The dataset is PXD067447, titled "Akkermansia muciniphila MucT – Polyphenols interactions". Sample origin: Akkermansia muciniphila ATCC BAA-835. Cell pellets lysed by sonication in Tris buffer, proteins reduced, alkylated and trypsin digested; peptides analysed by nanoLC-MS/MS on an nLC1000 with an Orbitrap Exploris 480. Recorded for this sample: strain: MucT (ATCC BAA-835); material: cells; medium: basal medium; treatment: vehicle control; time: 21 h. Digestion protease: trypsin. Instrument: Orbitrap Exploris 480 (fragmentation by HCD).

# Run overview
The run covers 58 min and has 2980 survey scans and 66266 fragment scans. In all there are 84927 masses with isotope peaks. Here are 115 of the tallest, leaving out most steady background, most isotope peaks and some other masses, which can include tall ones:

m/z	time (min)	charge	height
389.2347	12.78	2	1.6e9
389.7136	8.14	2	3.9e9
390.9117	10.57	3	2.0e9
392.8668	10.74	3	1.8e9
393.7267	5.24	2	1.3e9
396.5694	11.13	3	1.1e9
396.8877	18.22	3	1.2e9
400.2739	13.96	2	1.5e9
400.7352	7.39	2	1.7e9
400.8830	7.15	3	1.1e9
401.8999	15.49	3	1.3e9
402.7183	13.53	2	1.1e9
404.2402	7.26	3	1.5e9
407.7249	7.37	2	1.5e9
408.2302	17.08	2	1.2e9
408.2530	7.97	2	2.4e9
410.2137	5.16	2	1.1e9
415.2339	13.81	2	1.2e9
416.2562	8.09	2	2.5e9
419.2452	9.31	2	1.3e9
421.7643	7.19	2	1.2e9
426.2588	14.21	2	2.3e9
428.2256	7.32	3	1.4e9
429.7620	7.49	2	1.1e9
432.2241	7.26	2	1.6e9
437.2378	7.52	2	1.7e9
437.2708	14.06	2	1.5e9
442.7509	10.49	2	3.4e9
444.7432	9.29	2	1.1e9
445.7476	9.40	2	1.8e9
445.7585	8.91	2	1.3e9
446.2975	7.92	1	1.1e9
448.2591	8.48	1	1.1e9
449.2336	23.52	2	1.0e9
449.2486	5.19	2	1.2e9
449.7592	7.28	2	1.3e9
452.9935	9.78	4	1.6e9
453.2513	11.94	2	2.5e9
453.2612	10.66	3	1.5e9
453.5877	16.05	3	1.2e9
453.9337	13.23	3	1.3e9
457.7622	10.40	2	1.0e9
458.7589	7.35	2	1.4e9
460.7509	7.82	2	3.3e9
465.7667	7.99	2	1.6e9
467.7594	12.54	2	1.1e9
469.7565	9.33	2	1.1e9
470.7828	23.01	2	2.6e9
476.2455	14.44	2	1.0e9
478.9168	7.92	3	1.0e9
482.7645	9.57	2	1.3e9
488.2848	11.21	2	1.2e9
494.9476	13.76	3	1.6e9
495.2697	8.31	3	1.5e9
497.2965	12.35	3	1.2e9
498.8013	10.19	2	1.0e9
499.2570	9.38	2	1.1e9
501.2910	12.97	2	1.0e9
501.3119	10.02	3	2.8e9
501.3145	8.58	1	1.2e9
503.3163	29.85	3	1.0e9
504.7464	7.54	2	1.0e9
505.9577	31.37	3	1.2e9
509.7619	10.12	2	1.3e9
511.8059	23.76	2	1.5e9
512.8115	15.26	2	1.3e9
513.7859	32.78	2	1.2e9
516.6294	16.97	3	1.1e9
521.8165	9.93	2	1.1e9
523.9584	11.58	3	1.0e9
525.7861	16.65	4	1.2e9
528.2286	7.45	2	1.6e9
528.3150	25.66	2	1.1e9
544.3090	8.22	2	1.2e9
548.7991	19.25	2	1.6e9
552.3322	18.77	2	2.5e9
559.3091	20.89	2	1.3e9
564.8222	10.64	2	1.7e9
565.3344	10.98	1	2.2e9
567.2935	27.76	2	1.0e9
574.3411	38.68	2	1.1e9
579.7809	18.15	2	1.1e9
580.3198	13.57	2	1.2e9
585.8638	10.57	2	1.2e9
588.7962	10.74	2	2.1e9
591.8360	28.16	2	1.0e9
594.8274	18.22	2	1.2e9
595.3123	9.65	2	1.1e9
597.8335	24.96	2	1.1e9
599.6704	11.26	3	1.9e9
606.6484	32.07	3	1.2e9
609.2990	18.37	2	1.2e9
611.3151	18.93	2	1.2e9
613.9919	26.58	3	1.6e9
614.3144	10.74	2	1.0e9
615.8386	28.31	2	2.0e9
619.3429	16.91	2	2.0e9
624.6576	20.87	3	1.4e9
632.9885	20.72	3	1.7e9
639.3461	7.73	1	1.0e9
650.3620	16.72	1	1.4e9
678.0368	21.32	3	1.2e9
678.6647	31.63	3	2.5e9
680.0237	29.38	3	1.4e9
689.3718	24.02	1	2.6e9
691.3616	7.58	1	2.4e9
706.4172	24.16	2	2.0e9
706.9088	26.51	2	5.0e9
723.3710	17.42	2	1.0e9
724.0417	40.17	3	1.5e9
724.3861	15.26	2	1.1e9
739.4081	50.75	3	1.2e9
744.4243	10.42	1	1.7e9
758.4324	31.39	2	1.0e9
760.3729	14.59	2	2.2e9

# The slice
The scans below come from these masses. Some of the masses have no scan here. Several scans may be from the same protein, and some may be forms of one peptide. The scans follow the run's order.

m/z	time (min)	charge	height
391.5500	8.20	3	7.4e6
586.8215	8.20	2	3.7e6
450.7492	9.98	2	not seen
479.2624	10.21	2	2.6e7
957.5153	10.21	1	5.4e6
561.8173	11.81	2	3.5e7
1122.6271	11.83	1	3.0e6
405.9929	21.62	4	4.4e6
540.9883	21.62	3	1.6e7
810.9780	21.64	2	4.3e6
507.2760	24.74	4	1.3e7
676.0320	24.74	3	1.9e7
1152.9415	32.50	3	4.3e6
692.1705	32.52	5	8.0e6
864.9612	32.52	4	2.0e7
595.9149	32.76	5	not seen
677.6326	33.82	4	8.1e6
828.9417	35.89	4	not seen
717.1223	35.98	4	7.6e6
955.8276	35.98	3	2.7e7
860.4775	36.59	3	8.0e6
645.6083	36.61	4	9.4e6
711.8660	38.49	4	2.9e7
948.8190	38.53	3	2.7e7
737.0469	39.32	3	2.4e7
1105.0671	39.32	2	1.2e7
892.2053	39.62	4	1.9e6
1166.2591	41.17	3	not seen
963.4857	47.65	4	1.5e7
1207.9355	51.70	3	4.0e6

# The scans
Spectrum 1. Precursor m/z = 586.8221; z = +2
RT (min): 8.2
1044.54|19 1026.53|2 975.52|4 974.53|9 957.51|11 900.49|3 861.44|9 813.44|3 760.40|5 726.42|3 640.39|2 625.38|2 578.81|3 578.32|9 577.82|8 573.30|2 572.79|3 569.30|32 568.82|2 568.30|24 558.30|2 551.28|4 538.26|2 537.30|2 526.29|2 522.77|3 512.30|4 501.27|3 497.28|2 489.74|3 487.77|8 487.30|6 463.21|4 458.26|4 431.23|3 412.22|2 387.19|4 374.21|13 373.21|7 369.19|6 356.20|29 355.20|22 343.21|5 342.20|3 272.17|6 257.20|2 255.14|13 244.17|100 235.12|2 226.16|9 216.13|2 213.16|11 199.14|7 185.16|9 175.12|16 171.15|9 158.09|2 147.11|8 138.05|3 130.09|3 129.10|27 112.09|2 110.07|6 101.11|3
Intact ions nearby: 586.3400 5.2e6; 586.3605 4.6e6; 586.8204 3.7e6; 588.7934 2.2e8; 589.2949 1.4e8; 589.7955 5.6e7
Fragment assignments:
101.11  a1
110.07  imm. H
112.09  imm. R-NH3
158.09  y1-NH3
175.12  y1
216.13  b2
255.14  b3-H2O
355.20  y6-NH3^2
512.30  y4
522.77  y10^2
577.82  precursor-H2O^2
578.32  precursor-NH3^2
625.38  y5
726.42  y6
900.49  y8
957.51  y9
1026.53  y10-H2O
1044.54  y10
Sequence: KSGSSTISHLR 0.99
Protein: Pyruvate flavodoxin/ferredoxin oxidoreductase domain protein (Amuc_0799, B2UQ98)

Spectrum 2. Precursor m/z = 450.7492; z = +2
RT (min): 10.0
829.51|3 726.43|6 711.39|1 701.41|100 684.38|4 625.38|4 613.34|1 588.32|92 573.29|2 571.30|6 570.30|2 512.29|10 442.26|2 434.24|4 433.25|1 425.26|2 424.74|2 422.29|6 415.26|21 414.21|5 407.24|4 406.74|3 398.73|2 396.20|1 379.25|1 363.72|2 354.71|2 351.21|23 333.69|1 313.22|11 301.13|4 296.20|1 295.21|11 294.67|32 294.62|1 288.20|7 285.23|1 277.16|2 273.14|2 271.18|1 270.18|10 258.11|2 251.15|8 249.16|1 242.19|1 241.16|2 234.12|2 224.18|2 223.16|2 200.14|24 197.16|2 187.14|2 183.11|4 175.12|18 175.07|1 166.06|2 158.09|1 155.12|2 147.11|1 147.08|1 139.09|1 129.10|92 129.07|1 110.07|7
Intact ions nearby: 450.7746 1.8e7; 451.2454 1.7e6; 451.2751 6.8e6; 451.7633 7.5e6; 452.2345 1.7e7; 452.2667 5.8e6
Compared with scan 1, the neutral mass is about 272.15 Da lighter. Recurring here: that scan's y1, y4, y5 and y6.
Fragment assignments:
110.07  imm. H
147.08  a2
158.09  y1-NH3
175.07  b2
175.12  y1
258.11  b3-H2O
271.18  y2-NH3
288.20  y2
354.71  y6-H2O^2
363.72  y6^2
425.26  y3
512.29  y4
625.38  y5
726.43  y6
Sequence: SSTISHLR 0.90
Protein: Pyruvate flavodoxin/ferredoxin oxidoreductase domain protein (Amuc_0799, B2UQ98)

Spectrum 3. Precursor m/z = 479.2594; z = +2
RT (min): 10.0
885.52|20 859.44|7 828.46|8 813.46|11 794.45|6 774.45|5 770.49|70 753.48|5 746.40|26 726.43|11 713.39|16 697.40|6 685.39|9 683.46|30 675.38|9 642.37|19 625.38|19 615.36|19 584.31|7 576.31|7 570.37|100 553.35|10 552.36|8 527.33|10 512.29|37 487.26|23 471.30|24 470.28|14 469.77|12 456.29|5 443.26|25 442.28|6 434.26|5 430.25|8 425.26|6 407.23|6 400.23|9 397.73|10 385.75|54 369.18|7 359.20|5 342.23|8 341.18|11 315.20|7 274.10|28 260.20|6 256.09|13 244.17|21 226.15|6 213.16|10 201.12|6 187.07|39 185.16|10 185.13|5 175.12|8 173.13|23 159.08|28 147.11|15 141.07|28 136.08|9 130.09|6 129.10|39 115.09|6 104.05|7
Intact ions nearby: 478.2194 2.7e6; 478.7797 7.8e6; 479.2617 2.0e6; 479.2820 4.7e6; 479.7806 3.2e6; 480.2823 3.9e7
Compared with scan 2, the neutral mass is about 57.02 Da heavier. Recurring here: scan 2's y1, y3, y4, y5 and y6.
Fragment assignments:
175.12  y1
407.23  y7^2
425.26  y3
512.29  y4
625.38  y5
726.43  y6
813.46  y7
Sequence: GSSTISHLR 0.90
Protein: Pyruvate flavodoxin/ferredoxin oxidoreductase domain protein (Amuc_0799, B2UQ98)

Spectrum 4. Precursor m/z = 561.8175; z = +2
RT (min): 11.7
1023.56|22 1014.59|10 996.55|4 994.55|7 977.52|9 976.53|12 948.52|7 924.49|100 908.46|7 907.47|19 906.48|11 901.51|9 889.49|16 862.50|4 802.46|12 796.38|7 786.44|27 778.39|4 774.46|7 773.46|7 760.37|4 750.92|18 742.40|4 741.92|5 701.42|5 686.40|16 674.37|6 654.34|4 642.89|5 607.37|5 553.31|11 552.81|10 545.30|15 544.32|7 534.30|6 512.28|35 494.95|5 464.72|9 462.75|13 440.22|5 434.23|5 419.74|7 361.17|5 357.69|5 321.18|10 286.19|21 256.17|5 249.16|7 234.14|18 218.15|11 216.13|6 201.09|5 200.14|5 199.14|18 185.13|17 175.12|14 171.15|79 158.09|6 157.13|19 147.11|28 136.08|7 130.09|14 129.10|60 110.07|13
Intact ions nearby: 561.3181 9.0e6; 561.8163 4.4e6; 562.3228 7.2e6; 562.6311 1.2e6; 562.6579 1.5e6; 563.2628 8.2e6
Fragment assignments:
129.10  y1-H2O
130.09  y1-NH3
136.08  imm. Y
147.11  y1
171.15  a2
199.14  b2
216.13  y2-H2O
234.14  y2
256.17  b3
321.18  y3
462.75  y9^2
512.28  y10^2
552.81  precursor-H2O^2
553.31  precursor-H2O^2 isotope
654.34  y6
774.46  a8
802.46  b8
889.49  b9
906.48  y9-H2O
924.49  y9
948.52  a10
976.53  b10
1023.56  y10
Sequence: VVGGRYGLSSK 0.99
Protein: Pyruvate flavodoxin/ferredoxin oxidoreductase domain protein (Amuc_0799, B2UQ98)

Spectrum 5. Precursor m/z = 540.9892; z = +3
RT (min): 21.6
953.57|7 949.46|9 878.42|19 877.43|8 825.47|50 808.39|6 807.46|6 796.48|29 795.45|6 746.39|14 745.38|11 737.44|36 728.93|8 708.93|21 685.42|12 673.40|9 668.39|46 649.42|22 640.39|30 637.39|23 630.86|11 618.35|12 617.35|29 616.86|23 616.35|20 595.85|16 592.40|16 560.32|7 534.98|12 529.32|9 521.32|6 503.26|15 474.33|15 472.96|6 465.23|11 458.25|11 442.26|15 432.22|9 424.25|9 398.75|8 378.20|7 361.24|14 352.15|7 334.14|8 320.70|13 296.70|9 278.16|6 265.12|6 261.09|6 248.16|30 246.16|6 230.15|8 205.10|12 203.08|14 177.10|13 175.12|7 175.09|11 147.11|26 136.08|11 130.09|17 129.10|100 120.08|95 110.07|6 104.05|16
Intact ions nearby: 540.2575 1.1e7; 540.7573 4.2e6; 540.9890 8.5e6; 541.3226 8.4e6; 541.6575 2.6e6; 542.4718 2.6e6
Fragment assignments:
120.08  imm. F
129.10  y1-H2O
130.09  y1-NH3
136.08  imm. Y
147.11  y1
177.10  a2
205.10  b2
230.15  y2-H2O
248.16  y2
265.12  TY internal
278.16  b5^2
334.14  STY-H2O internal
352.15  STY internal
361.24  y3
378.20  TYL internal
398.75  b7^2
442.26  b8^2
458.25  b4
465.23  STYL internal
472.96  y12^3
474.33  y4
534.98  precursor-H2O^3
592.40  PRPIK internal
630.86  b11^2
637.39  y5
640.39  a6
668.39  b6
708.93  y12^2
737.44  y13^2
796.48  b7
807.46  y7-H2O
825.47  y7
953.57  y8
Sequence: FGPRPIKSTYLITK 0.99
Protein: Pyruvate flavodoxin/ferredoxin oxidoreductase domain protein (Amuc_0799, B2UQ98)
Further peaks fit a co-eluting peptide: MAMELAGEAR, 2+, precursor 539.75. Ions: y1 175.12, b2 203.08, y2 246.16, y4 432.22, y5 503.26, y6 616.35, y7 745.38

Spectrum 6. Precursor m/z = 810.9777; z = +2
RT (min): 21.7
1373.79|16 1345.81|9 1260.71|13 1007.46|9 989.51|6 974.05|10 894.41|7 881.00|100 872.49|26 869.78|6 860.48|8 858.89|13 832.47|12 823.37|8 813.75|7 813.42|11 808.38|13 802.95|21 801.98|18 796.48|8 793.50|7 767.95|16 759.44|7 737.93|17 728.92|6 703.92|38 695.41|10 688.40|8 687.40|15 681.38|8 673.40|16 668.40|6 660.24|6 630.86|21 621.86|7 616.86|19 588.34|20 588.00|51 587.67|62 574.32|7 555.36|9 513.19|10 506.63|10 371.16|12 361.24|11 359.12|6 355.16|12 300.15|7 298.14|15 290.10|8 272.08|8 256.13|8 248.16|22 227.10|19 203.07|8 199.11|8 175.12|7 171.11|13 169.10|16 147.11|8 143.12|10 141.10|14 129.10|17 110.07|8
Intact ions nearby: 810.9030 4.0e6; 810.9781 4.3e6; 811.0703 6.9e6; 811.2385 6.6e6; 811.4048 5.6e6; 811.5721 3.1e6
The same neutral mass as scan 5, in a different charge state and at about the same time. Recurring here: that scan's b6, b7, b11^2, y1, y2 and y3.
Fragment assignments:
129.10  y1-H2O
147.11  y1
248.16  y2
361.24  y3
574.32  b10^2
621.86  b11-H2O^2
630.86  b11^2
668.40  b6
687.40  b12^2
728.92  b13-H2O^2
737.93  b13^2
796.48  b7
801.98  precursor-H2O^2
1260.71  b11
1345.81  a12
1373.79  b12
Sequence: FGPRPIKSTYLITK 0.90
Protein: Pyruvate flavodoxin/ferredoxin oxidoreductase domain protein (Amuc_0799, B2UQ98)

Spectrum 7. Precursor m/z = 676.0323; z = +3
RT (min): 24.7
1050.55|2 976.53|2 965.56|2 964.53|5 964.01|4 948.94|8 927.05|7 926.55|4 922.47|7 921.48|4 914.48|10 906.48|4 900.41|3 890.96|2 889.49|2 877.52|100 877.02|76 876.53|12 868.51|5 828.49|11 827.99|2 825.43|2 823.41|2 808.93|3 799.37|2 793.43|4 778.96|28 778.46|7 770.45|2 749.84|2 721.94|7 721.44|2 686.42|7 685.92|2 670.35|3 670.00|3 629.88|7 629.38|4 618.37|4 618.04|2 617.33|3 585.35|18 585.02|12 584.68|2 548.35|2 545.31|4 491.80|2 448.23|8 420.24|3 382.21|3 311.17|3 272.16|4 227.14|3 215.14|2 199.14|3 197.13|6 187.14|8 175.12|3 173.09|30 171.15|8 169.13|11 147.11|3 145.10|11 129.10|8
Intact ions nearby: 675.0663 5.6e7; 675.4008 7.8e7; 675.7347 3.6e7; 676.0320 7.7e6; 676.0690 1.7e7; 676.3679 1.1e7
Against scan 4, this peptide measures about 903.45 Da heavier. Shared peaks include scan 4's b2, b9, b10 and y1. Shifted by that mass, divided by the ion's charge: scan 4's y9^2 to 914.48 (y17^2 here), y10^2 to 964.01 (y18^2 here).
Fragment assignments:
129.10  y1-H2O
147.11  y1
171.15  a2
199.14  b2
545.31  y5
617.33  b12^2
793.43  y7
825.43  b16^2
889.49  b9
890.96  b17^2
914.48  y17^2
922.47  y8
964.01  y18^2
976.53  b10
Sequence: VVGGRYGLSSKEFTPAMVK 0.90
Protein: Pyruvate flavodoxin/ferredoxin oxidoreductase domain protein (Amuc_0799, B2UQ98)

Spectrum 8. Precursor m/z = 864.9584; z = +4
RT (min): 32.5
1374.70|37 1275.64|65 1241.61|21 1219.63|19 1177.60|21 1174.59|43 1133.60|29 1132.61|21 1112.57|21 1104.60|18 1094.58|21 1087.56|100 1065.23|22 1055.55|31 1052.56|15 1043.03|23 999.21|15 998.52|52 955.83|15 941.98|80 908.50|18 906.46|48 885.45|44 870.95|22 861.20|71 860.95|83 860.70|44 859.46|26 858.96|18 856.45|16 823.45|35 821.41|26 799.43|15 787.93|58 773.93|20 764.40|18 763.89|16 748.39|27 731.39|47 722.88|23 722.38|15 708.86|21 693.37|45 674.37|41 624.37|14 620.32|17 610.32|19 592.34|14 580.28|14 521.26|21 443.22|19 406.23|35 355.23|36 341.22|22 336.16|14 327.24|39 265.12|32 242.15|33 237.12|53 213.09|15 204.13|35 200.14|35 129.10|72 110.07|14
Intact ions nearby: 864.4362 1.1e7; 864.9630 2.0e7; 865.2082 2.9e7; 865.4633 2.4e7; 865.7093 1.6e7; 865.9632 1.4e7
Fragment assignments:
110.07  imm. H
129.10  y1-H2O
200.14  AK internal
204.13  y2
237.12  a2
242.15  AAV internal
265.12  b2
336.16  b3
355.23  IAAV internal
406.23  y4
443.22  y8^2
521.26  y5
592.34  b5
610.32  b11^2
620.32  y6
674.37  b12^2
722.38  b13-H2O^2
722.88  b13-NH3^2
731.39  b13^2
748.39  y7
763.89  y14^2
764.40  y14^2 isotope
787.93  b14^2
821.41  y15^2
823.45  b15^2
858.96  b16^2
859.46  b16^2 isotope
860.70  precursor-NH3^4
860.95  precursor-NH3^4 isotope
861.20  precursor-NH3^4 2nd isotope
870.95  y16^2
885.45  y8
906.46  b8
908.50  b17^2
941.98  y18^2
955.83  y27^3
998.52  y9
1055.55  y20^2
1104.60  b10
1112.57  y10
1219.63  b11
1241.61  y11
Sequence: TYAKKGQEVVDKNIAAVDATLENLHQVDTTGK 0.99
Protein: Pyruvate flavodoxin/ferredoxin oxidoreductase domain protein (Amuc_0799, B2UQ98)

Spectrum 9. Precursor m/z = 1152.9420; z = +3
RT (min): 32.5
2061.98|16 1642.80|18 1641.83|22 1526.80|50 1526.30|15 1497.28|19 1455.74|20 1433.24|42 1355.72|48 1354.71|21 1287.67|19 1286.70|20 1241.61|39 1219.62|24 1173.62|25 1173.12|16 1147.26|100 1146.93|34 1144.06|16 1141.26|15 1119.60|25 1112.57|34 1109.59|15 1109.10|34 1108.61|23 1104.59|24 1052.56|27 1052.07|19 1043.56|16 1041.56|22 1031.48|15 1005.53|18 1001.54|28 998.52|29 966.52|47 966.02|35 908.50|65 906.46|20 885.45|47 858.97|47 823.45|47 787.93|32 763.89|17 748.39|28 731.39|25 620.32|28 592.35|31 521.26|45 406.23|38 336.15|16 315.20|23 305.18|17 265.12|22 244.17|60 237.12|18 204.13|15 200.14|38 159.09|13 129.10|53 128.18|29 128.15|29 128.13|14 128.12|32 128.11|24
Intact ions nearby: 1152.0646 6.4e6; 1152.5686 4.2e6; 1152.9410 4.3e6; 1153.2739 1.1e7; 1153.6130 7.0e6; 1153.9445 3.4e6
Same neutral mass as scan 8, in a different charge state and at about the same time. Recurring here: scan 8's y5, y6, y7, y8, y9, y10, y11 and y14^2.
Fragment assignments:
129.10  y1-H2O
200.14  AK internal
204.13  y2
237.12  a2
265.12  b2
305.18  y3
336.15  b3
406.23  y4
521.26  y5
592.35  b5
620.32  y6
731.39  b13^2
748.39  y7
763.89  y14^2
787.93  b14^2
823.45  b15^2
858.97  b16^2
885.45  y8
906.46  b8
908.50  b17^2
966.02  b18^2
966.52  b18^2 isotope
998.52  y9
1001.54  b19^2
1005.53  b9
1043.56  b20-NH3^2
1052.07  b20^2
1104.59  b10
1108.61  b21^2
1109.10  b21^2 isotope
1112.57  y10
1119.60  y21^2
1146.93  precursor-H2O^3
1147.26  precursor-NH3^3
1173.12  b22^2
1173.62  b22^2 isotope
1219.62  b11
1241.61  y11
1286.70  b24^2
1354.71  y12
1433.24  y27^2
1455.74  y13
1497.28  y28^2
1526.30  b28^2
1526.80  y14
1641.83  y15
Sequence: TYAKKGQEVVDKNIAAVDATLENLHQVDTTGK 0.99
Protein: Pyruvate flavodoxin/ferredoxin oxidoreductase domain protein (Amuc_0799, B2UQ98)

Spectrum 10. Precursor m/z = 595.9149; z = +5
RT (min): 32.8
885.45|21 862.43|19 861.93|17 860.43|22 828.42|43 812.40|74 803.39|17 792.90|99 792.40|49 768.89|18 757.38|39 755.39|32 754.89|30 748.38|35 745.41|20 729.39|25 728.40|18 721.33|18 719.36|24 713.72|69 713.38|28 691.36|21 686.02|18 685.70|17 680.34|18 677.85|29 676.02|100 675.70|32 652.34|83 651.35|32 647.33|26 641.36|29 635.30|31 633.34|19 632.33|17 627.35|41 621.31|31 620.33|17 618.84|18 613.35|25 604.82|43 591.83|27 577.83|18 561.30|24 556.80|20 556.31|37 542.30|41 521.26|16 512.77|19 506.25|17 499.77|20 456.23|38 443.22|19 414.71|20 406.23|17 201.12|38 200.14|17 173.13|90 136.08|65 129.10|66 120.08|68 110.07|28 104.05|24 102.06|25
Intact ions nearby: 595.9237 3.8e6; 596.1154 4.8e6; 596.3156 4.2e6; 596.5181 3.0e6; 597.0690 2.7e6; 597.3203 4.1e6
Against scan 9, the neutral mass is about 481.27 Da lighter. Shared peaks include that scan's y4, y5, y6, y7 and y8.
Fragment assignments:
102.06  imm. E
110.07  imm. H
129.10  y1-H2O
406.23  y4
443.22  b4
499.77  b9^2
521.26  y5
542.30  b5
556.31  b10^2
591.83  b11^2
618.84  b12-NH3^2
620.33  y6
621.31  y11^2
627.35  b12^2
641.36  b6
677.85  y12^2
719.36  y13^2
748.38  y7
754.89  y14^2
755.39  y14^2 isotope
803.39  y15-H2O^2
812.40  y15^2
861.93  y16^2
862.43  y16^2 isotope
885.45  y8
Sequence: KGQEVVDKNIAAVDAT(-18.01)LENLHQVDTTGK 0.85
Protein: Pyruvate flavodoxin/ferredoxin oxidoreductase domain protein (Amuc_0799, B2UQ98)

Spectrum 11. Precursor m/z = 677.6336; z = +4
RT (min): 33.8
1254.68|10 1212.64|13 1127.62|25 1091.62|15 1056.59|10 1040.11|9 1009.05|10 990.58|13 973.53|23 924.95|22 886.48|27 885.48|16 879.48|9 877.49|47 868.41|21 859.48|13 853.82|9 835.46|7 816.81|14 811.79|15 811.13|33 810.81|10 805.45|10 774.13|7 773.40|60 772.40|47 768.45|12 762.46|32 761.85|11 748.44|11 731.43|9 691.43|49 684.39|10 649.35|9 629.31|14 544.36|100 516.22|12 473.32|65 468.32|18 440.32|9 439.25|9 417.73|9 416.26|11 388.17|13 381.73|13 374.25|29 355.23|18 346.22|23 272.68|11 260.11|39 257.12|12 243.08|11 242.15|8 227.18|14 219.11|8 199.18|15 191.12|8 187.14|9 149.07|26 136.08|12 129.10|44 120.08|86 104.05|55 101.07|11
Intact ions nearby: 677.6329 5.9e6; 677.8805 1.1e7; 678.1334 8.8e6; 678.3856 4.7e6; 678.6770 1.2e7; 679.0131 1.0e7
Fragment assignments:
101.07  imm. Q
104.05  imm. M
120.08  imm. F
129.10  y1-H2O
136.08  imm. Y
191.12  AF-CO internal
219.11  AF internal
242.15  QI internal
243.08  b2-NH3
257.12  QQ internal
260.11  b2
272.68  y5^2
346.22  y6^2
374.25  y3
381.73  y7^2
388.17  b3
439.25  y8^2
473.32  y4
516.22  b4
544.36  y5
629.31  b5
649.35  b16^3
684.39  y12^2
691.43  y6
731.43  y19^3
748.44  y13^2
762.46  y7
816.81  y21^3
859.48  b14^2
877.49  y8
973.53  b16^2
990.58  y9
1009.05  b17^2
1040.11  y18^2
1091.62  y10
1212.64  b10
1254.68  y11
Sequence: MQQQILDKNIKLYTIDAFAVARK 0.99
Protein: Pyruvate flavodoxin/ferredoxin oxidoreductase domain protein (Amuc_0799, B2UQ98)
Further peaks fit a co-eluting peptide: ILAGIIPIDSGQR, 2+, precursor 676.90. Ions: b2 227.18, b4 355.23, b5 468.32, y7 772.40, y8 885.48

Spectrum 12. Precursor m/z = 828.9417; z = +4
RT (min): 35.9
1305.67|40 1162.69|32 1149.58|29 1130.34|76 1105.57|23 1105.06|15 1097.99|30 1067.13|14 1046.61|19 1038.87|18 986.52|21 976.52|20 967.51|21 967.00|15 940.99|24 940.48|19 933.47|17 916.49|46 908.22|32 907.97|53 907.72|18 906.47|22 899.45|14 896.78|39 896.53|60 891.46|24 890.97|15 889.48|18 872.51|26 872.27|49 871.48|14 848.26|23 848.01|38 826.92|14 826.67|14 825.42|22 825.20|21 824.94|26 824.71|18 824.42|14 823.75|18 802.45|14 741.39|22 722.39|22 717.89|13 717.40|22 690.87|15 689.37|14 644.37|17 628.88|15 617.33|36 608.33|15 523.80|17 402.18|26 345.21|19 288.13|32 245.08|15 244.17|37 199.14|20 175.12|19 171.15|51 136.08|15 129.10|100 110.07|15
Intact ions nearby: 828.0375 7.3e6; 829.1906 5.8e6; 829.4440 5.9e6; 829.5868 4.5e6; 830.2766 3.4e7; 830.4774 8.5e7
Against scan 7, this peptide measures about 1286.66 Da heavier. Shared peaks include that scan's b2, b9, b10, b12^2, b16^2 and b17^2.
Fragment assignments:
129.10  y1-H2O
136.08  imm. Y
171.15  a2
199.14  b2
244.17  y2
345.21  y3
608.33  b12-H2O^2
617.33  b12^2
644.37  y6
689.37  b7
690.87  b13^2
717.40  y13^2
741.39  b14^2
802.45  b8
824.42  precursor-H2O^4
825.42  b16^2
871.48  y8
889.48  b9
890.97  b17^2
891.46  b17^2 isotope
907.97  y17-NH3^2
916.49  y17^2
940.48  b18^2
940.99  b18^2 isotope
967.00  y18^2
976.52  b10
986.52  y9
1038.87  y29^3
1105.06  y20^2
1105.57  y20^2 isotope
1149.58  y10
1305.67  y12
Sequence: VVGGRYGLSSKEFTPAMVKGVYDNLALDTPK 0.99
Protein: Pyruvate flavodoxin/ferredoxin oxidoreductase domain protein (Amuc_0799, B2UQ98)

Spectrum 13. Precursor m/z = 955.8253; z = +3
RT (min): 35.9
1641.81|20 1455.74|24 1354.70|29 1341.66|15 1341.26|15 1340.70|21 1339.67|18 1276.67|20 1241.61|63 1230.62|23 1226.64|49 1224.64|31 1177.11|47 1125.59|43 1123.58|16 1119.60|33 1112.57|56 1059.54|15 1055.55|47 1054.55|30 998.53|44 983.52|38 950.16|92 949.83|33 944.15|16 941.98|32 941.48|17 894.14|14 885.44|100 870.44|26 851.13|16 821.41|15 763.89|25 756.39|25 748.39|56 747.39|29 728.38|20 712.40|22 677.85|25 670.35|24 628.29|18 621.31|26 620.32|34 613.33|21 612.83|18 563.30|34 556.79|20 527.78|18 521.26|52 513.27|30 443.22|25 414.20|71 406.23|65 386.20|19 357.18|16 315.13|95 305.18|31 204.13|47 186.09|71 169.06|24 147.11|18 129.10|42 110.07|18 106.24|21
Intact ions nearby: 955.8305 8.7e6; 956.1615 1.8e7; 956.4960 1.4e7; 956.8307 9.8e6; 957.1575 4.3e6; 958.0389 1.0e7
Compared with scan 9, the neutral mass is about 591.35 Da lighter. Recurring here: that scan's y9, y10, y11, y12, y13, y14^2, y15 and y21^2. Moved by the same mass, divided by the ion's charge: scan 9's b15^2 to 527.78 (b10^2 here), b16^2 to 563.30 (b11^2 here), b17^2 to 612.83 (b12^2 here), b18^2 to 670.35 (b13^2 here), b28^2 to 1230.62 (b23^2 here).
Fragment assignments:
110.07  imm. H
129.10  y1-H2O
147.11  y1
169.06  b2-NH3
186.09  b2
204.13  y2
305.18  y3
315.13  b3
357.18  QEV internal
386.20  a4
406.23  y4
414.20  b4
443.22  y8^2
513.27  b5
521.26  y5
527.78  b10^2
556.79  y10^2
563.30  b11^2
612.83  b12^2
613.33  b12^2 isotope
620.32  y6
621.31  y11^2
628.29  b6
670.35  b13^2
677.85  y12^2
728.38  y13^2
747.39  b15-H2O^2
748.39  y7
756.39  b7
763.89  y14^2
821.41  y15^2
870.44  b8
885.44  y8
894.14  y25^3
941.98  y18^2
949.83  precursor-H2O^3
950.16  precursor-NH3^3
983.52  b9
998.53  y9
1054.55  b10
1055.55  y20^2
1059.54  b20^2
1112.57  y10
1119.60  y21^2
1123.58  b21^2
1125.59  b11
1177.11  y22^2
1226.64  y23^2
1230.62  b23^2
1241.61  y11
1340.70  y25^2
1354.70  y12
1455.74  y13
1641.81  y15
Sequence: GQEVVDKNIAAVDATLENLHQVDTTGK 0.99
Protein: Pyruvate flavodoxin/ferredoxin oxidoreductase domain protein (Amuc_0799, B2UQ98)

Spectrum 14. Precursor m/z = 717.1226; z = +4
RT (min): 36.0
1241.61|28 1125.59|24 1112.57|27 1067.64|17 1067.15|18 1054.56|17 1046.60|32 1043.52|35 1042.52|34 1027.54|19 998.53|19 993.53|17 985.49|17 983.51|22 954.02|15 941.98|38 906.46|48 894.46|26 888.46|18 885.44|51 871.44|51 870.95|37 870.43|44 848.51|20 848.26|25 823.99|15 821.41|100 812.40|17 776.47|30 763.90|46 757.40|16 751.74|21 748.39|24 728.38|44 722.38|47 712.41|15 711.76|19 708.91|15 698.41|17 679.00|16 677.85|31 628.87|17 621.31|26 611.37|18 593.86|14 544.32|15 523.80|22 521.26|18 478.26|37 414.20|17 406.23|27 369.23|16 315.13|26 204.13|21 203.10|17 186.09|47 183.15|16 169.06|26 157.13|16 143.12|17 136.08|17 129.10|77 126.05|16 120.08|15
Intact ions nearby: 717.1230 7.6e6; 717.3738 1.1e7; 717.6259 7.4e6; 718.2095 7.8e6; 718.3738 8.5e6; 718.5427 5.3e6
The same neutral mass as scan 13, at another charge and at about the same time. Recurring here: scan 13's y10, y11, y11^2, y12^2, y13^2, y14^2, y15^2 and y18^2.
Fragment assignments:
129.10  y1-H2O
169.06  b2-NH3
186.09  b2
203.10  TT internal
204.13  y2
315.13  b3
406.23  y4
414.20  b4
521.26  y5
621.31  y11^2
677.85  y12^2
728.38  y13^2
748.39  y7
763.90  y14^2
812.40  y15-H2O^2
821.41  y15^2
870.43  b8
870.95  y16^2
871.44  y16^2 isotope
885.44  y8
906.46  y17^2
941.98  y18^2
983.51  b9
998.53  y9
1054.56  b10
1112.57  y10
1125.59  b11
1241.61  y11
Sequence: GQEVVDKNIAAVDATLENLHQVDTTGK 0.99
Protein: Pyruvate flavodoxin/ferredoxin oxidoreductase domain protein (Amuc_0799, B2UQ98)
Further peaks fit a co-eluting peptide: KITIPDPNNIGPMTTWPPR, 3+, precursor 716.72. Ions: y3 369.23, y6 757.40, y8 985.49, b9 993.53, y9 1042.52

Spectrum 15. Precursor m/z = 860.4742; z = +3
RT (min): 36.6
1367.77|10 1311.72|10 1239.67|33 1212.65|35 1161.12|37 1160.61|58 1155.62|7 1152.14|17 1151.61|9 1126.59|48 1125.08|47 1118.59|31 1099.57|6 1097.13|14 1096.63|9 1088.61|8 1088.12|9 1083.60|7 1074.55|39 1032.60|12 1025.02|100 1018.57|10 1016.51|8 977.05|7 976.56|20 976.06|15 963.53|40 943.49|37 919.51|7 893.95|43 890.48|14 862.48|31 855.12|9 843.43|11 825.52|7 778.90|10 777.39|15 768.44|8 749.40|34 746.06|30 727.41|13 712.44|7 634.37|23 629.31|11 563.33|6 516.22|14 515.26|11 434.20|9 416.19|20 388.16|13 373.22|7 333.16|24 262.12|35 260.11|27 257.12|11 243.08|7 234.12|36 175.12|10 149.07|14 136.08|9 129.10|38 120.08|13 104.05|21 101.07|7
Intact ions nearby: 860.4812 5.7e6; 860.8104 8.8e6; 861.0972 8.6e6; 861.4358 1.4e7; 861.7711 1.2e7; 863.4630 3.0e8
Compared with scan 11, this peptide measures about 128.10 Da lighter. The peaks in common include that scan's b2, b3, b4, b5 and b10. Shifted by that mass: scan 11's y6 to 563.33 (y5 here), y7 to 634.37 (y6 here), y8 to 749.40 (y7 here), y9 to 862.48 (y8 here), y10 to 963.53 (y9 here).
Fragment assignments:
101.07  imm. Q
104.05  imm. M
120.08  imm. F
136.08  imm. Y
175.12  y1
243.08  b2-NH3
260.11  b2
388.16  b3
516.22  b4
563.33  y5
629.31  b5
634.37  y6
727.41  b12^2
749.40  y7
862.48  y8
919.51  y16^2
963.53  y9
976.06  y17^2
976.56  y17^2 isotope
1032.60  y18^2
1088.12  y19-NH3^2
1096.63  y19^2
1099.57  b9
1126.59  y10
1152.14  y20-NH3^2
1212.65  b10
1239.67  y11
1367.77  y12
Sequence: MQQQILDKNIKLYTIDAFAVAR 0.99
Protein: Pyruvate flavodoxin/ferredoxin oxidoreductase domain protein (Amuc_0799, B2UQ98)
Further peaks fit a co-eluting peptide: NFATVYVTENMVGHKLGEFAPTR, 3+, precursor 861.10. Ions: b2 262.12, b3 333.16, y3 373.22, b4 434.20, y7 777.39, y8 890.48, y9 1018.57, y12 1311.72

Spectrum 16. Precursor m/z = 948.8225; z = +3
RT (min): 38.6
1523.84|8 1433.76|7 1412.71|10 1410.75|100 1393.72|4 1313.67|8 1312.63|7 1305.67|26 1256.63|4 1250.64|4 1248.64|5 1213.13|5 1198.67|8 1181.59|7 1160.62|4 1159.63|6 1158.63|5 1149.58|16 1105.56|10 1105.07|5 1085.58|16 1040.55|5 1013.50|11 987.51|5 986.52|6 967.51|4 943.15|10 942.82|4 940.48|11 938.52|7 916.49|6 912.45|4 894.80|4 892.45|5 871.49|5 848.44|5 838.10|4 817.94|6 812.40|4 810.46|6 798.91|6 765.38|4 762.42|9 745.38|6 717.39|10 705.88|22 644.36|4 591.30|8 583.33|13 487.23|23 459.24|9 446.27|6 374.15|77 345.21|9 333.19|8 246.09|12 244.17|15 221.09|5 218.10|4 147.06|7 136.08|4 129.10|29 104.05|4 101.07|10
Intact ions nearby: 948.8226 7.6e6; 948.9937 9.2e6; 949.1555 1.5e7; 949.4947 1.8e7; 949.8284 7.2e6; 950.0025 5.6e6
Relative to scan 12, this peptide measures about 468.29 Da lighter. The peaks in common include that scan's y6, y8, y9, y10, y12, y13^2, y17^2 and y20^2.
Fragment assignments:
104.05  imm. M
129.10  y1-H2O
136.08  imm. Y
221.09  b2
244.17  y2
345.21  y3
591.30  b11^2
644.36  y6
717.39  y13^2
765.38  b7
798.91  b15^2
848.44  b16^2
871.49  y8
912.45  b8
916.49  y17^2
942.82  precursor-H2O^3
943.15  precursor-NH3^3
986.52  y9
1013.50  b9
1040.55  y19^2
1105.07  y20^2
1149.58  y10
1181.59  b11
1248.64  y11
1250.64  b23^2
1305.67  y12
1312.63  b12
1433.76  y13
Sequence: YGLSSKEFTPAMVKGVYDNLALDTPK 0.99
Protein: Pyruvate flavodoxin/ferredoxin oxidoreductase domain protein (Amuc_0799, B2UQ98)

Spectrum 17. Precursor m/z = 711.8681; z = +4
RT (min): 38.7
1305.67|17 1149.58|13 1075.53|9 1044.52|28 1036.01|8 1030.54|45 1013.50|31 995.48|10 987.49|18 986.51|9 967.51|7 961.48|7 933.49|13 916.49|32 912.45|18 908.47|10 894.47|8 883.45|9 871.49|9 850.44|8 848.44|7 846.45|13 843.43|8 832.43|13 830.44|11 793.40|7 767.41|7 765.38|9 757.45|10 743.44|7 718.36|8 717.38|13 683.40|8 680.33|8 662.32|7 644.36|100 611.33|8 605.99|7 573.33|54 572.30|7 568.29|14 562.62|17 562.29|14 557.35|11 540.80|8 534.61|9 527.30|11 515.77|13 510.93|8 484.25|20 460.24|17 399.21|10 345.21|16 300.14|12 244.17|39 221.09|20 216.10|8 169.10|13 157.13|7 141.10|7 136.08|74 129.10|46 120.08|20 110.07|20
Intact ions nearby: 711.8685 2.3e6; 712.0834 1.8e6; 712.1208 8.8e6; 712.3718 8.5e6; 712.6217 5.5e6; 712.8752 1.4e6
The same neutral mass as scan 16, at another charge and at about the same time. Recurring here: that scan's y3, y6, y8, y9, y10, y12, y13^2 and y17^2.
Fragment assignments:
120.08  imm. F
129.10  y1-H2O
136.08  imm. Y
141.10  PA-CO internal
169.10  PA internal
221.09  b2
244.17  y2
300.14  PAM internal
345.21  y3
399.21  PAMV internal
460.24  y4
527.30  PAMVK internal
573.33  y5
611.33  y17^3
644.36  y6
717.38  y13^2
757.45  y7
765.38  b7
832.43  y15^2
848.44  b16^2
871.49  y8
894.47  y25^3
912.45  b8
916.49  y17^2
986.51  y9
987.49  b18^2
995.48  b9-H2O
1013.50  b9
1036.01  b19-NH3^2
1044.52  b19^2
1149.58  y10
1305.67  y12
Sequence: YGLSSKEFTPAMVKGVYDNLALDTPK 0.99
Protein: Pyruvate flavodoxin/ferredoxin oxidoreductase domain protein (Amuc_0799, B2UQ98)

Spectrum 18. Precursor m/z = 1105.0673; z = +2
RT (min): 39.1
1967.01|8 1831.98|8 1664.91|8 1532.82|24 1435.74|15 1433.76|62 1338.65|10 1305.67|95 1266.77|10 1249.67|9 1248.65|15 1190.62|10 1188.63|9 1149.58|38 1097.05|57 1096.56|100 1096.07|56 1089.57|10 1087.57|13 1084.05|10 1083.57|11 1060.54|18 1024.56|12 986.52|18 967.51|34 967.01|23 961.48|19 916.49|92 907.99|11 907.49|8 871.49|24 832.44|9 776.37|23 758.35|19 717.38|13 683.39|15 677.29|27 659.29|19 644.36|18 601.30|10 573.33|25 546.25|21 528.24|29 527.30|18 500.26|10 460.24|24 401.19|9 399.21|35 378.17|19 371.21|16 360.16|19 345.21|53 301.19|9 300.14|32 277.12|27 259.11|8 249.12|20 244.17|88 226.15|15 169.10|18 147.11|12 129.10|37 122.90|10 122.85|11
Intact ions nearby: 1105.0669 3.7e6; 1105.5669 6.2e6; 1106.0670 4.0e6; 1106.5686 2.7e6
Compared with scan 17, the neutral mass is about 635.32 Da lighter. Recurring here: scan 17's y6, y8, y9, y10, y12, y13^2, y15^2 and y17^2. Moved by the same mass: that scan's b8 to 277.12 (b2 here), b9 to 378.17 (b3 here).
Fragment assignments:
129.10  y1-H2O
147.11  y1
169.10  PA internal
226.15  y2-H2O
244.17  y2
249.12  a2
259.11  b2-H2O
277.12  b2
300.14  PAM internal
345.21  y3
360.16  b3-H2O
378.17  b3
399.21  PAMV internal
460.24  y4
527.30  PAMVK internal
528.24  b5-H2O
546.25  b5
573.33  y5
644.36  y6
659.29  b6-H2O
677.29  b6
717.38  y13^2
758.35  b7-H2O
776.37  b7
832.44  y15^2
871.49  y8
907.49  y17-H2O^2
907.99  y17-H2O^2 isotope
916.49  y17^2
961.48  b9
967.01  y18^2
967.51  y18^2 isotope
986.52  y9
1060.54  b10
1096.56  precursor-NH3^2
1149.58  y10
1248.65  y11
1305.67  y12
1433.76  y13
1532.82  y14
1831.98  y17
Sequence: EFTPAMVKGVYDNLALDTPK 0.99
Protein: Pyruvate flavodoxin/ferredoxin oxidoreductase domain protein (Amuc_0799, B2UQ98)

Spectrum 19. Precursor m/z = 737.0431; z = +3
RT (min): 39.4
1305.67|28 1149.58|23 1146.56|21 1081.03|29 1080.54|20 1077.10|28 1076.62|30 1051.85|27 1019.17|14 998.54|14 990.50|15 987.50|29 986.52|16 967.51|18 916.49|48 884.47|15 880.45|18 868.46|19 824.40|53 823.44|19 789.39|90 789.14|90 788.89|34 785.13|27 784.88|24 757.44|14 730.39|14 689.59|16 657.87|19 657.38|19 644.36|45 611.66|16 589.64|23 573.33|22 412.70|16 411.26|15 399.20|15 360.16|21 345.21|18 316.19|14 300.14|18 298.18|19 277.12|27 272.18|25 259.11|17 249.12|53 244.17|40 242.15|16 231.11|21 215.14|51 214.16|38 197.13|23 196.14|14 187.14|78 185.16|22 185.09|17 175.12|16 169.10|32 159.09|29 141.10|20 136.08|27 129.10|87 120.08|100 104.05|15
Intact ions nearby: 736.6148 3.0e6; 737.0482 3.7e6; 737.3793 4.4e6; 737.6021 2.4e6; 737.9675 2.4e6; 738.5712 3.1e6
The same neutral mass as scan 18, at another charge and at about the same time. Shared peaks include scan 18's y2, y3, y5, y6, y9, y10, y12 and y17^2.
Fragment assignments:
104.05  imm. M
120.08  imm. F
129.10  y1-H2O
136.08  imm. Y
244.17  y2
249.12  a2
259.11  b2-H2O
277.12  b2
300.14  PAM internal
345.21  y3
360.16  b3-H2O
399.20  PAMV internal
573.33  y5
644.36  y6
757.44  y7
823.44  y15-H2O^2
916.49  y17^2
986.52  y9
1149.58  y10
1305.67  y12
Sequence: EFTPAMVKGVYDNLALDTPK 0.99
Protein: Pyruvate flavodoxin/ferredoxin oxidoreductase domain protein (Amuc_0799, B2UQ98)

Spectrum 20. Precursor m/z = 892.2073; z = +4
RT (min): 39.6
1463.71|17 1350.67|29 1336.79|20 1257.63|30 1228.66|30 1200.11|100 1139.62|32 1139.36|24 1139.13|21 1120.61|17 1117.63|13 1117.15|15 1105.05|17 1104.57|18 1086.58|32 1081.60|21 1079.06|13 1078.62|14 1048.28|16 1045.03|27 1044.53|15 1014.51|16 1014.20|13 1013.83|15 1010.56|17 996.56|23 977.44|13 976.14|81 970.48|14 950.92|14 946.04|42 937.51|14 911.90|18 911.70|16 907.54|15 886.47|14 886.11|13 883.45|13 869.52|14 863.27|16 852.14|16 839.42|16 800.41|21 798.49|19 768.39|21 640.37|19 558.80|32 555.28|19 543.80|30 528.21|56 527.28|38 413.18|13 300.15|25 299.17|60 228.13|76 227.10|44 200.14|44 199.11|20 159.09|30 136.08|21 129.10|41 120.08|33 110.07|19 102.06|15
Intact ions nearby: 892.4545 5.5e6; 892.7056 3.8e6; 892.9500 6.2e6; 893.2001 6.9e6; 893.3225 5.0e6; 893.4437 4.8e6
Fragment assignments:
102.06  imm. E
110.07  imm. H
129.10  y1-H2O
159.09  imm. W
200.14  a2
228.13  b2
299.17  b3
300.15  ALD internal
527.28  b5
528.21  PEWD internal
640.37  b6
800.41  y22^3
907.54  y8
976.14  y26^3
1010.56  y9
1013.83  y27^3
1044.53  y19^2
1045.03  y19^2 isotope
1200.11  y22^2
1257.63  y23^2
1350.67  y24^2
1463.71  y26^2
Sequence: NLALDLPEWDPTLCIQC(+71.04)GKCTAVCPHAVIRSK 0.35
Protein: Pyruvate flavodoxin/ferredoxin oxidoreductase domain protein (Amuc_0799, B2UQ98), if the peptide is right

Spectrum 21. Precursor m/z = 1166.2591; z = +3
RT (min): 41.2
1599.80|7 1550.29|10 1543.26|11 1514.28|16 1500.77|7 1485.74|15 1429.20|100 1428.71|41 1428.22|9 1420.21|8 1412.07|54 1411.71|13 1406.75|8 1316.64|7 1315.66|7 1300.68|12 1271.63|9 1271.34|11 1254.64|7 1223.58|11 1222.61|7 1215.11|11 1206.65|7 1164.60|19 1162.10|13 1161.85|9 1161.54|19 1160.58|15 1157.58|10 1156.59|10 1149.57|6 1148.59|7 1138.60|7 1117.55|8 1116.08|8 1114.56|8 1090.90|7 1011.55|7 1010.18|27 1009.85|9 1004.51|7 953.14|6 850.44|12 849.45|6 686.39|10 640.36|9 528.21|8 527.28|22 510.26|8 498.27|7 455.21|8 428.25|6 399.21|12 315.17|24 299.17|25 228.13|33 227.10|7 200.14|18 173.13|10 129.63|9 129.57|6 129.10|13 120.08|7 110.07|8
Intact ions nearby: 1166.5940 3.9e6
Fragment assignments:
110.07  imm. H
129.10  y1-H2O
200.14  a2
228.13  b2
299.17  b3
510.26  b5-NH3
527.28  b5
640.36  b6
849.45  b8-NH3
1116.08  y21^2
1149.57  b10-H2O
1164.60  y22^2
Sequence: NLALDLPEWDPTLCIQCGKCTAVCPHAVIRSK with an M+2 precursor 0.60
Protein: Pyruvate flavodoxin/ferredoxin oxidoreductase domain protein (Amuc_0799, B2UQ98), if the peptide is right

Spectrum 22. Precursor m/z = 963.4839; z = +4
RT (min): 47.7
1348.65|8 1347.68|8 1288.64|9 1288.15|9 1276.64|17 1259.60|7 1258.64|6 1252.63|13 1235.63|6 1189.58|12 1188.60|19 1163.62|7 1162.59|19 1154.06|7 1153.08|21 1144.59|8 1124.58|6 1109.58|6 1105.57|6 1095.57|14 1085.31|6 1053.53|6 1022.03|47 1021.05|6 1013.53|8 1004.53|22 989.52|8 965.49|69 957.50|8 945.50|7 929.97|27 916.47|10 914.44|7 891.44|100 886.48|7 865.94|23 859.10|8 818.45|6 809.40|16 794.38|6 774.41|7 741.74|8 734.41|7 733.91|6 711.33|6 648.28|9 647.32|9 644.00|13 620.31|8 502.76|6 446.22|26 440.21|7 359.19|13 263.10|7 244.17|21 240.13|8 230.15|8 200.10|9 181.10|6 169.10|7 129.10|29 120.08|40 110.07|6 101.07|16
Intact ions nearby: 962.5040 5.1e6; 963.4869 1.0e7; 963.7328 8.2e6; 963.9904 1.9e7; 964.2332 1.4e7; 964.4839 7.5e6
Fragment assignments:
101.07  imm. Q
110.07  imm. H
120.08  imm. F
129.10  y1-H2O
200.10  QA internal
230.15  b2
244.17  y2
263.10  FD internal
359.19  b3
446.22  y8^2
502.76  y9^2
620.31  b17^3
644.00  b18^3
647.32  y6
648.28  PFTNGM internal
711.33  b7-NH3
794.38  y7
809.40  b15^2
859.10  b24^3
865.94  b16^2
891.44  y8
929.97  b17^2
965.49  b18^2
1004.53  y9
1013.53  b19-NH3^2
1022.03  b19^2
1095.57  b20^2
1105.57  y10
1144.59  y11-H2O
1153.08  b21^2
1162.59  y11
1188.60  b22^2
1252.63  b23^2
1258.64  y12-H2O
1259.60  y12-NH3
1276.64  y12
1288.15  b24^2
1347.68  y13
Sequence: TKEPGSQGEPLHQDIIQALFDAQANGTLPFTNGMPK 0.99
Protein: Pyruvate flavodoxin/ferredoxin oxidoreductase domain protein (Amuc_0799, B2UQ98)

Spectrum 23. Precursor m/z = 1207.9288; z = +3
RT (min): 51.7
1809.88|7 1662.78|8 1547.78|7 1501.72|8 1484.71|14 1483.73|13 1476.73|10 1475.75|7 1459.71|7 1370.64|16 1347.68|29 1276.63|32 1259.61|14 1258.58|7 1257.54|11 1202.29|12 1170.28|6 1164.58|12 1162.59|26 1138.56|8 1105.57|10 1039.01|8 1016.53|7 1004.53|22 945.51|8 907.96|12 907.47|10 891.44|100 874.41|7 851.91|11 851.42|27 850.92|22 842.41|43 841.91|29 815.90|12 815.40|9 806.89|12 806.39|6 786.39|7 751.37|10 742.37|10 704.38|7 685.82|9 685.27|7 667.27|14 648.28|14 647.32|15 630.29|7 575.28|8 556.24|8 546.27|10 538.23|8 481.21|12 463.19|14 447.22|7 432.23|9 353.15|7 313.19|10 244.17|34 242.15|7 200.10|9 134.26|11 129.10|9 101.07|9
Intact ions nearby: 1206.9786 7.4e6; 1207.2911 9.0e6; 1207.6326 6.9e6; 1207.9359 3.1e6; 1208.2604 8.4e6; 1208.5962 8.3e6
Against scan 22, this peptide measures about 229.14 Da lighter. The peaks in common include scan 22's y2, y6, y8, y9, y10, y11, y12 and y13. Moved by the same mass, divided by the ion's charge: scan 22's b16^2 to 751.37 (b14^2 here), b17^2 to 815.40 (b15^2 here), b18^2 to 850.92 (b16^2 here), b19^2 to 907.47 (b17^2 here).
Fragment assignments:
101.07  imm. Q
129.10  y1-H2O
200.10  QA internal
242.15  IQ internal
244.17  y2
313.19  IQA internal
353.15  b4-H2O
432.23  y4
447.22  ALFD internal
481.21  b5-H2O
538.23  b6-H2O
546.27  y5
556.24  b6
630.29  y6-NH3
647.32  y6
648.28  PFTNGM internal
667.27  b7-H2O
685.27  b7
685.82  b13-H2O^2
742.37  b14-H2O^2
751.37  b14^2
806.39  b15-H2O^2
806.89  b15-NH3^2
815.40  b15^2
815.90  b15^2 isotope
841.91  b16-H2O^2
842.41  b16-NH3^2
850.92  b16^2
851.42  b16^2 isotope
874.41  y8-NH3
891.44  y8
907.47  b17^2
1004.53  y9
1105.57  y10
1162.59  y11
1164.58  b22-H2O^2
1257.54  b12-H2O
1259.61  y12-NH3
1276.63  y12
1347.68  y13
1370.64  b13-H2O
1475.75  y14
1483.73  b14-H2O
1484.71  b14-NH3
1501.72  b14
Sequence: EPGSQGEPLHQDIIQALFDAQANGTLPFTNGMPK 0.99
Protein: Pyruvate flavodoxin/ferredoxin oxidoreductase domain protein (Amuc_0799, B2UQ98)

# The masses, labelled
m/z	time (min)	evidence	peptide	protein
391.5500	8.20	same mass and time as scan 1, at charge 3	KSGSSTISHLR	Pyruvate flavodoxin/ferredoxin oxidoreductase domain protein (B2UQ98)
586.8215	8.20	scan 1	KSGSSTISHLR	Pyruvate flavodoxin/ferredoxin oxidoreductase domain protein (B2UQ98)
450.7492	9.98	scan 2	SSTISHLR	Pyruvate flavodoxin/ferredoxin oxidoreductase domain protein (B2UQ98)
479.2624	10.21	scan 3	GSSTISHLR	Pyruvate flavodoxin/ferredoxin oxidoreductase domain protein (B2UQ98)
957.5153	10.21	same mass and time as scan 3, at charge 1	GSSTISHLR	Pyruvate flavodoxin/ferredoxin oxidoreductase domain protein (B2UQ98)
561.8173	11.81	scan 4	VVGGRYGLSSK	Pyruvate flavodoxin/ferredoxin oxidoreductase domain protein (B2UQ98)
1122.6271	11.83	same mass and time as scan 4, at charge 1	VVGGRYGLSSK	Pyruvate flavodoxin/ferredoxin oxidoreductase domain protein (B2UQ98)
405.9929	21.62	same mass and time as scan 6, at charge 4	FGPRPIKSTYLITK	Pyruvate flavodoxin/ferredoxin oxidoreductase domain protein (B2UQ98)
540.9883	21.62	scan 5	FGPRPIKSTYLITK	Pyruvate flavodoxin/ferredoxin oxidoreductase domain protein (B2UQ98)
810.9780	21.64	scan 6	FGPRPIKSTYLITK	Pyruvate flavodoxin/ferredoxin oxidoreductase domain protein (B2UQ98)
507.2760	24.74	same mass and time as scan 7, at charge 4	VVGGRYGLSSKEFTPAMVK	Pyruvate flavodoxin/ferredoxin oxidoreductase domain protein (B2UQ98)
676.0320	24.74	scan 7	VVGGRYGLSSKEFTPAMVK	Pyruvate flavodoxin/ferredoxin oxidoreductase domain protein (B2UQ98)
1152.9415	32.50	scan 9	TYAKKGQEVVDKNIAAVDATLENLHQVDTTGK	Pyruvate flavodoxin/ferredoxin oxidoreductase domain protein (B2UQ98)
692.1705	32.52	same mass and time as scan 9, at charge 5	TYAKKGQEVVDKNIAAVDATLENLHQVDTTGK	Pyruvate flavodoxin/ferredoxin oxidoreductase domain protein (B2UQ98)
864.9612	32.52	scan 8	TYAKKGQEVVDKNIAAVDATLENLHQVDTTGK	Pyruvate flavodoxin/ferredoxin oxidoreductase domain protein (B2UQ98)
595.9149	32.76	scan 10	KGQEVVDKNIAAVDAT(-18.01)LENLHQVDTTGK	Pyruvate flavodoxin/ferredoxin oxidoreductase domain protein (B2UQ98)
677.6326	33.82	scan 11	MQQQILDKNIKLYTIDAFAVARK	Pyruvate flavodoxin/ferredoxin oxidoreductase domain protein (B2UQ98)
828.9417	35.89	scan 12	VVGGRYGLSSKEFTPAMVKGVYDNLALDTPK	Pyruvate flavodoxin/ferredoxin oxidoreductase domain protein (B2UQ98)
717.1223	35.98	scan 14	GQEVVDKNIAAVDATLENLHQVDTTGK	Pyruvate flavodoxin/ferredoxin oxidoreductase domain protein (B2UQ98)
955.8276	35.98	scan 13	GQEVVDKNIAAVDATLENLHQVDTTGK	Pyruvate flavodoxin/ferredoxin oxidoreductase domain protein (B2UQ98)
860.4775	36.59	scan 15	MQQQILDKNIKLYTIDAFAVAR	Pyruvate flavodoxin/ferredoxin oxidoreductase domain protein (B2UQ98)
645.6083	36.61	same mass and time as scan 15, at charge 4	MQQQILDKNIKLYTIDAFAVAR	Pyruvate flavodoxin/ferredoxin oxidoreductase domain protein (B2UQ98)
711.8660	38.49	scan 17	YGLSSKEFTPAMVKGVYDNLALDTPK	Pyruvate flavodoxin/ferredoxin oxidoreductase domain protein (B2UQ98)
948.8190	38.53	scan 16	YGLSSKEFTPAMVKGVYDNLALDTPK	Pyruvate flavodoxin/ferredoxin oxidoreductase domain protein (B2UQ98)
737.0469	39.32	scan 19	EFTPAMVKGVYDNLALDTPK	Pyruvate flavodoxin/ferredoxin oxidoreductase domain protein (B2UQ98)
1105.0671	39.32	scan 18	EFTPAMVKGVYDNLALDTPK	Pyruvate flavodoxin/ferredoxin oxidoreductase domain protein (B2UQ98)
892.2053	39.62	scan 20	NLALDLPEWDPTLCIQC(+71.04)GKCTAVCPHAVIRSK (only a guess)	Pyruvate flavodoxin/ferredoxin oxidoreductase domain protein (B2UQ98), if the peptide is right
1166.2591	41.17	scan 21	NLALDLPEWDPTLCIQCGKCTAVCPHAVIRSK with an M+2 precursor (uncertain)	Pyruvate flavodoxin/ferredoxin oxidoreductase domain protein (B2UQ98), if the peptide is right
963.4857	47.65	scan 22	TKEPGSQGEPLHQDIIQALFDAQANGTLPFTNGMPK	Pyruvate flavodoxin/ferredoxin oxidoreductase domain protein (B2UQ98)
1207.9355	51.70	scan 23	EPGSQGEPLHQDIIQALFDAQANGTLPFTNGMPK	Pyruvate flavodoxin/ferredoxin oxidoreductase domain protein (B2UQ98)

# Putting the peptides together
- Scans 1, 2, 3, 4, 5, 6, 7, 8, 9, 10, 11, 12, 13, 14, 15, 16, 17, 18, 19, 22 and 23: 16 peptides of Pyruvate flavodoxin/ferredoxin oxidoreductase domain protein (Amuc_0799, B2UQ98). These scans cover residues 335-401, 472-496, 542-564 and 602-633 of its 1192 residues. Scans 20 and 21 may belong here too.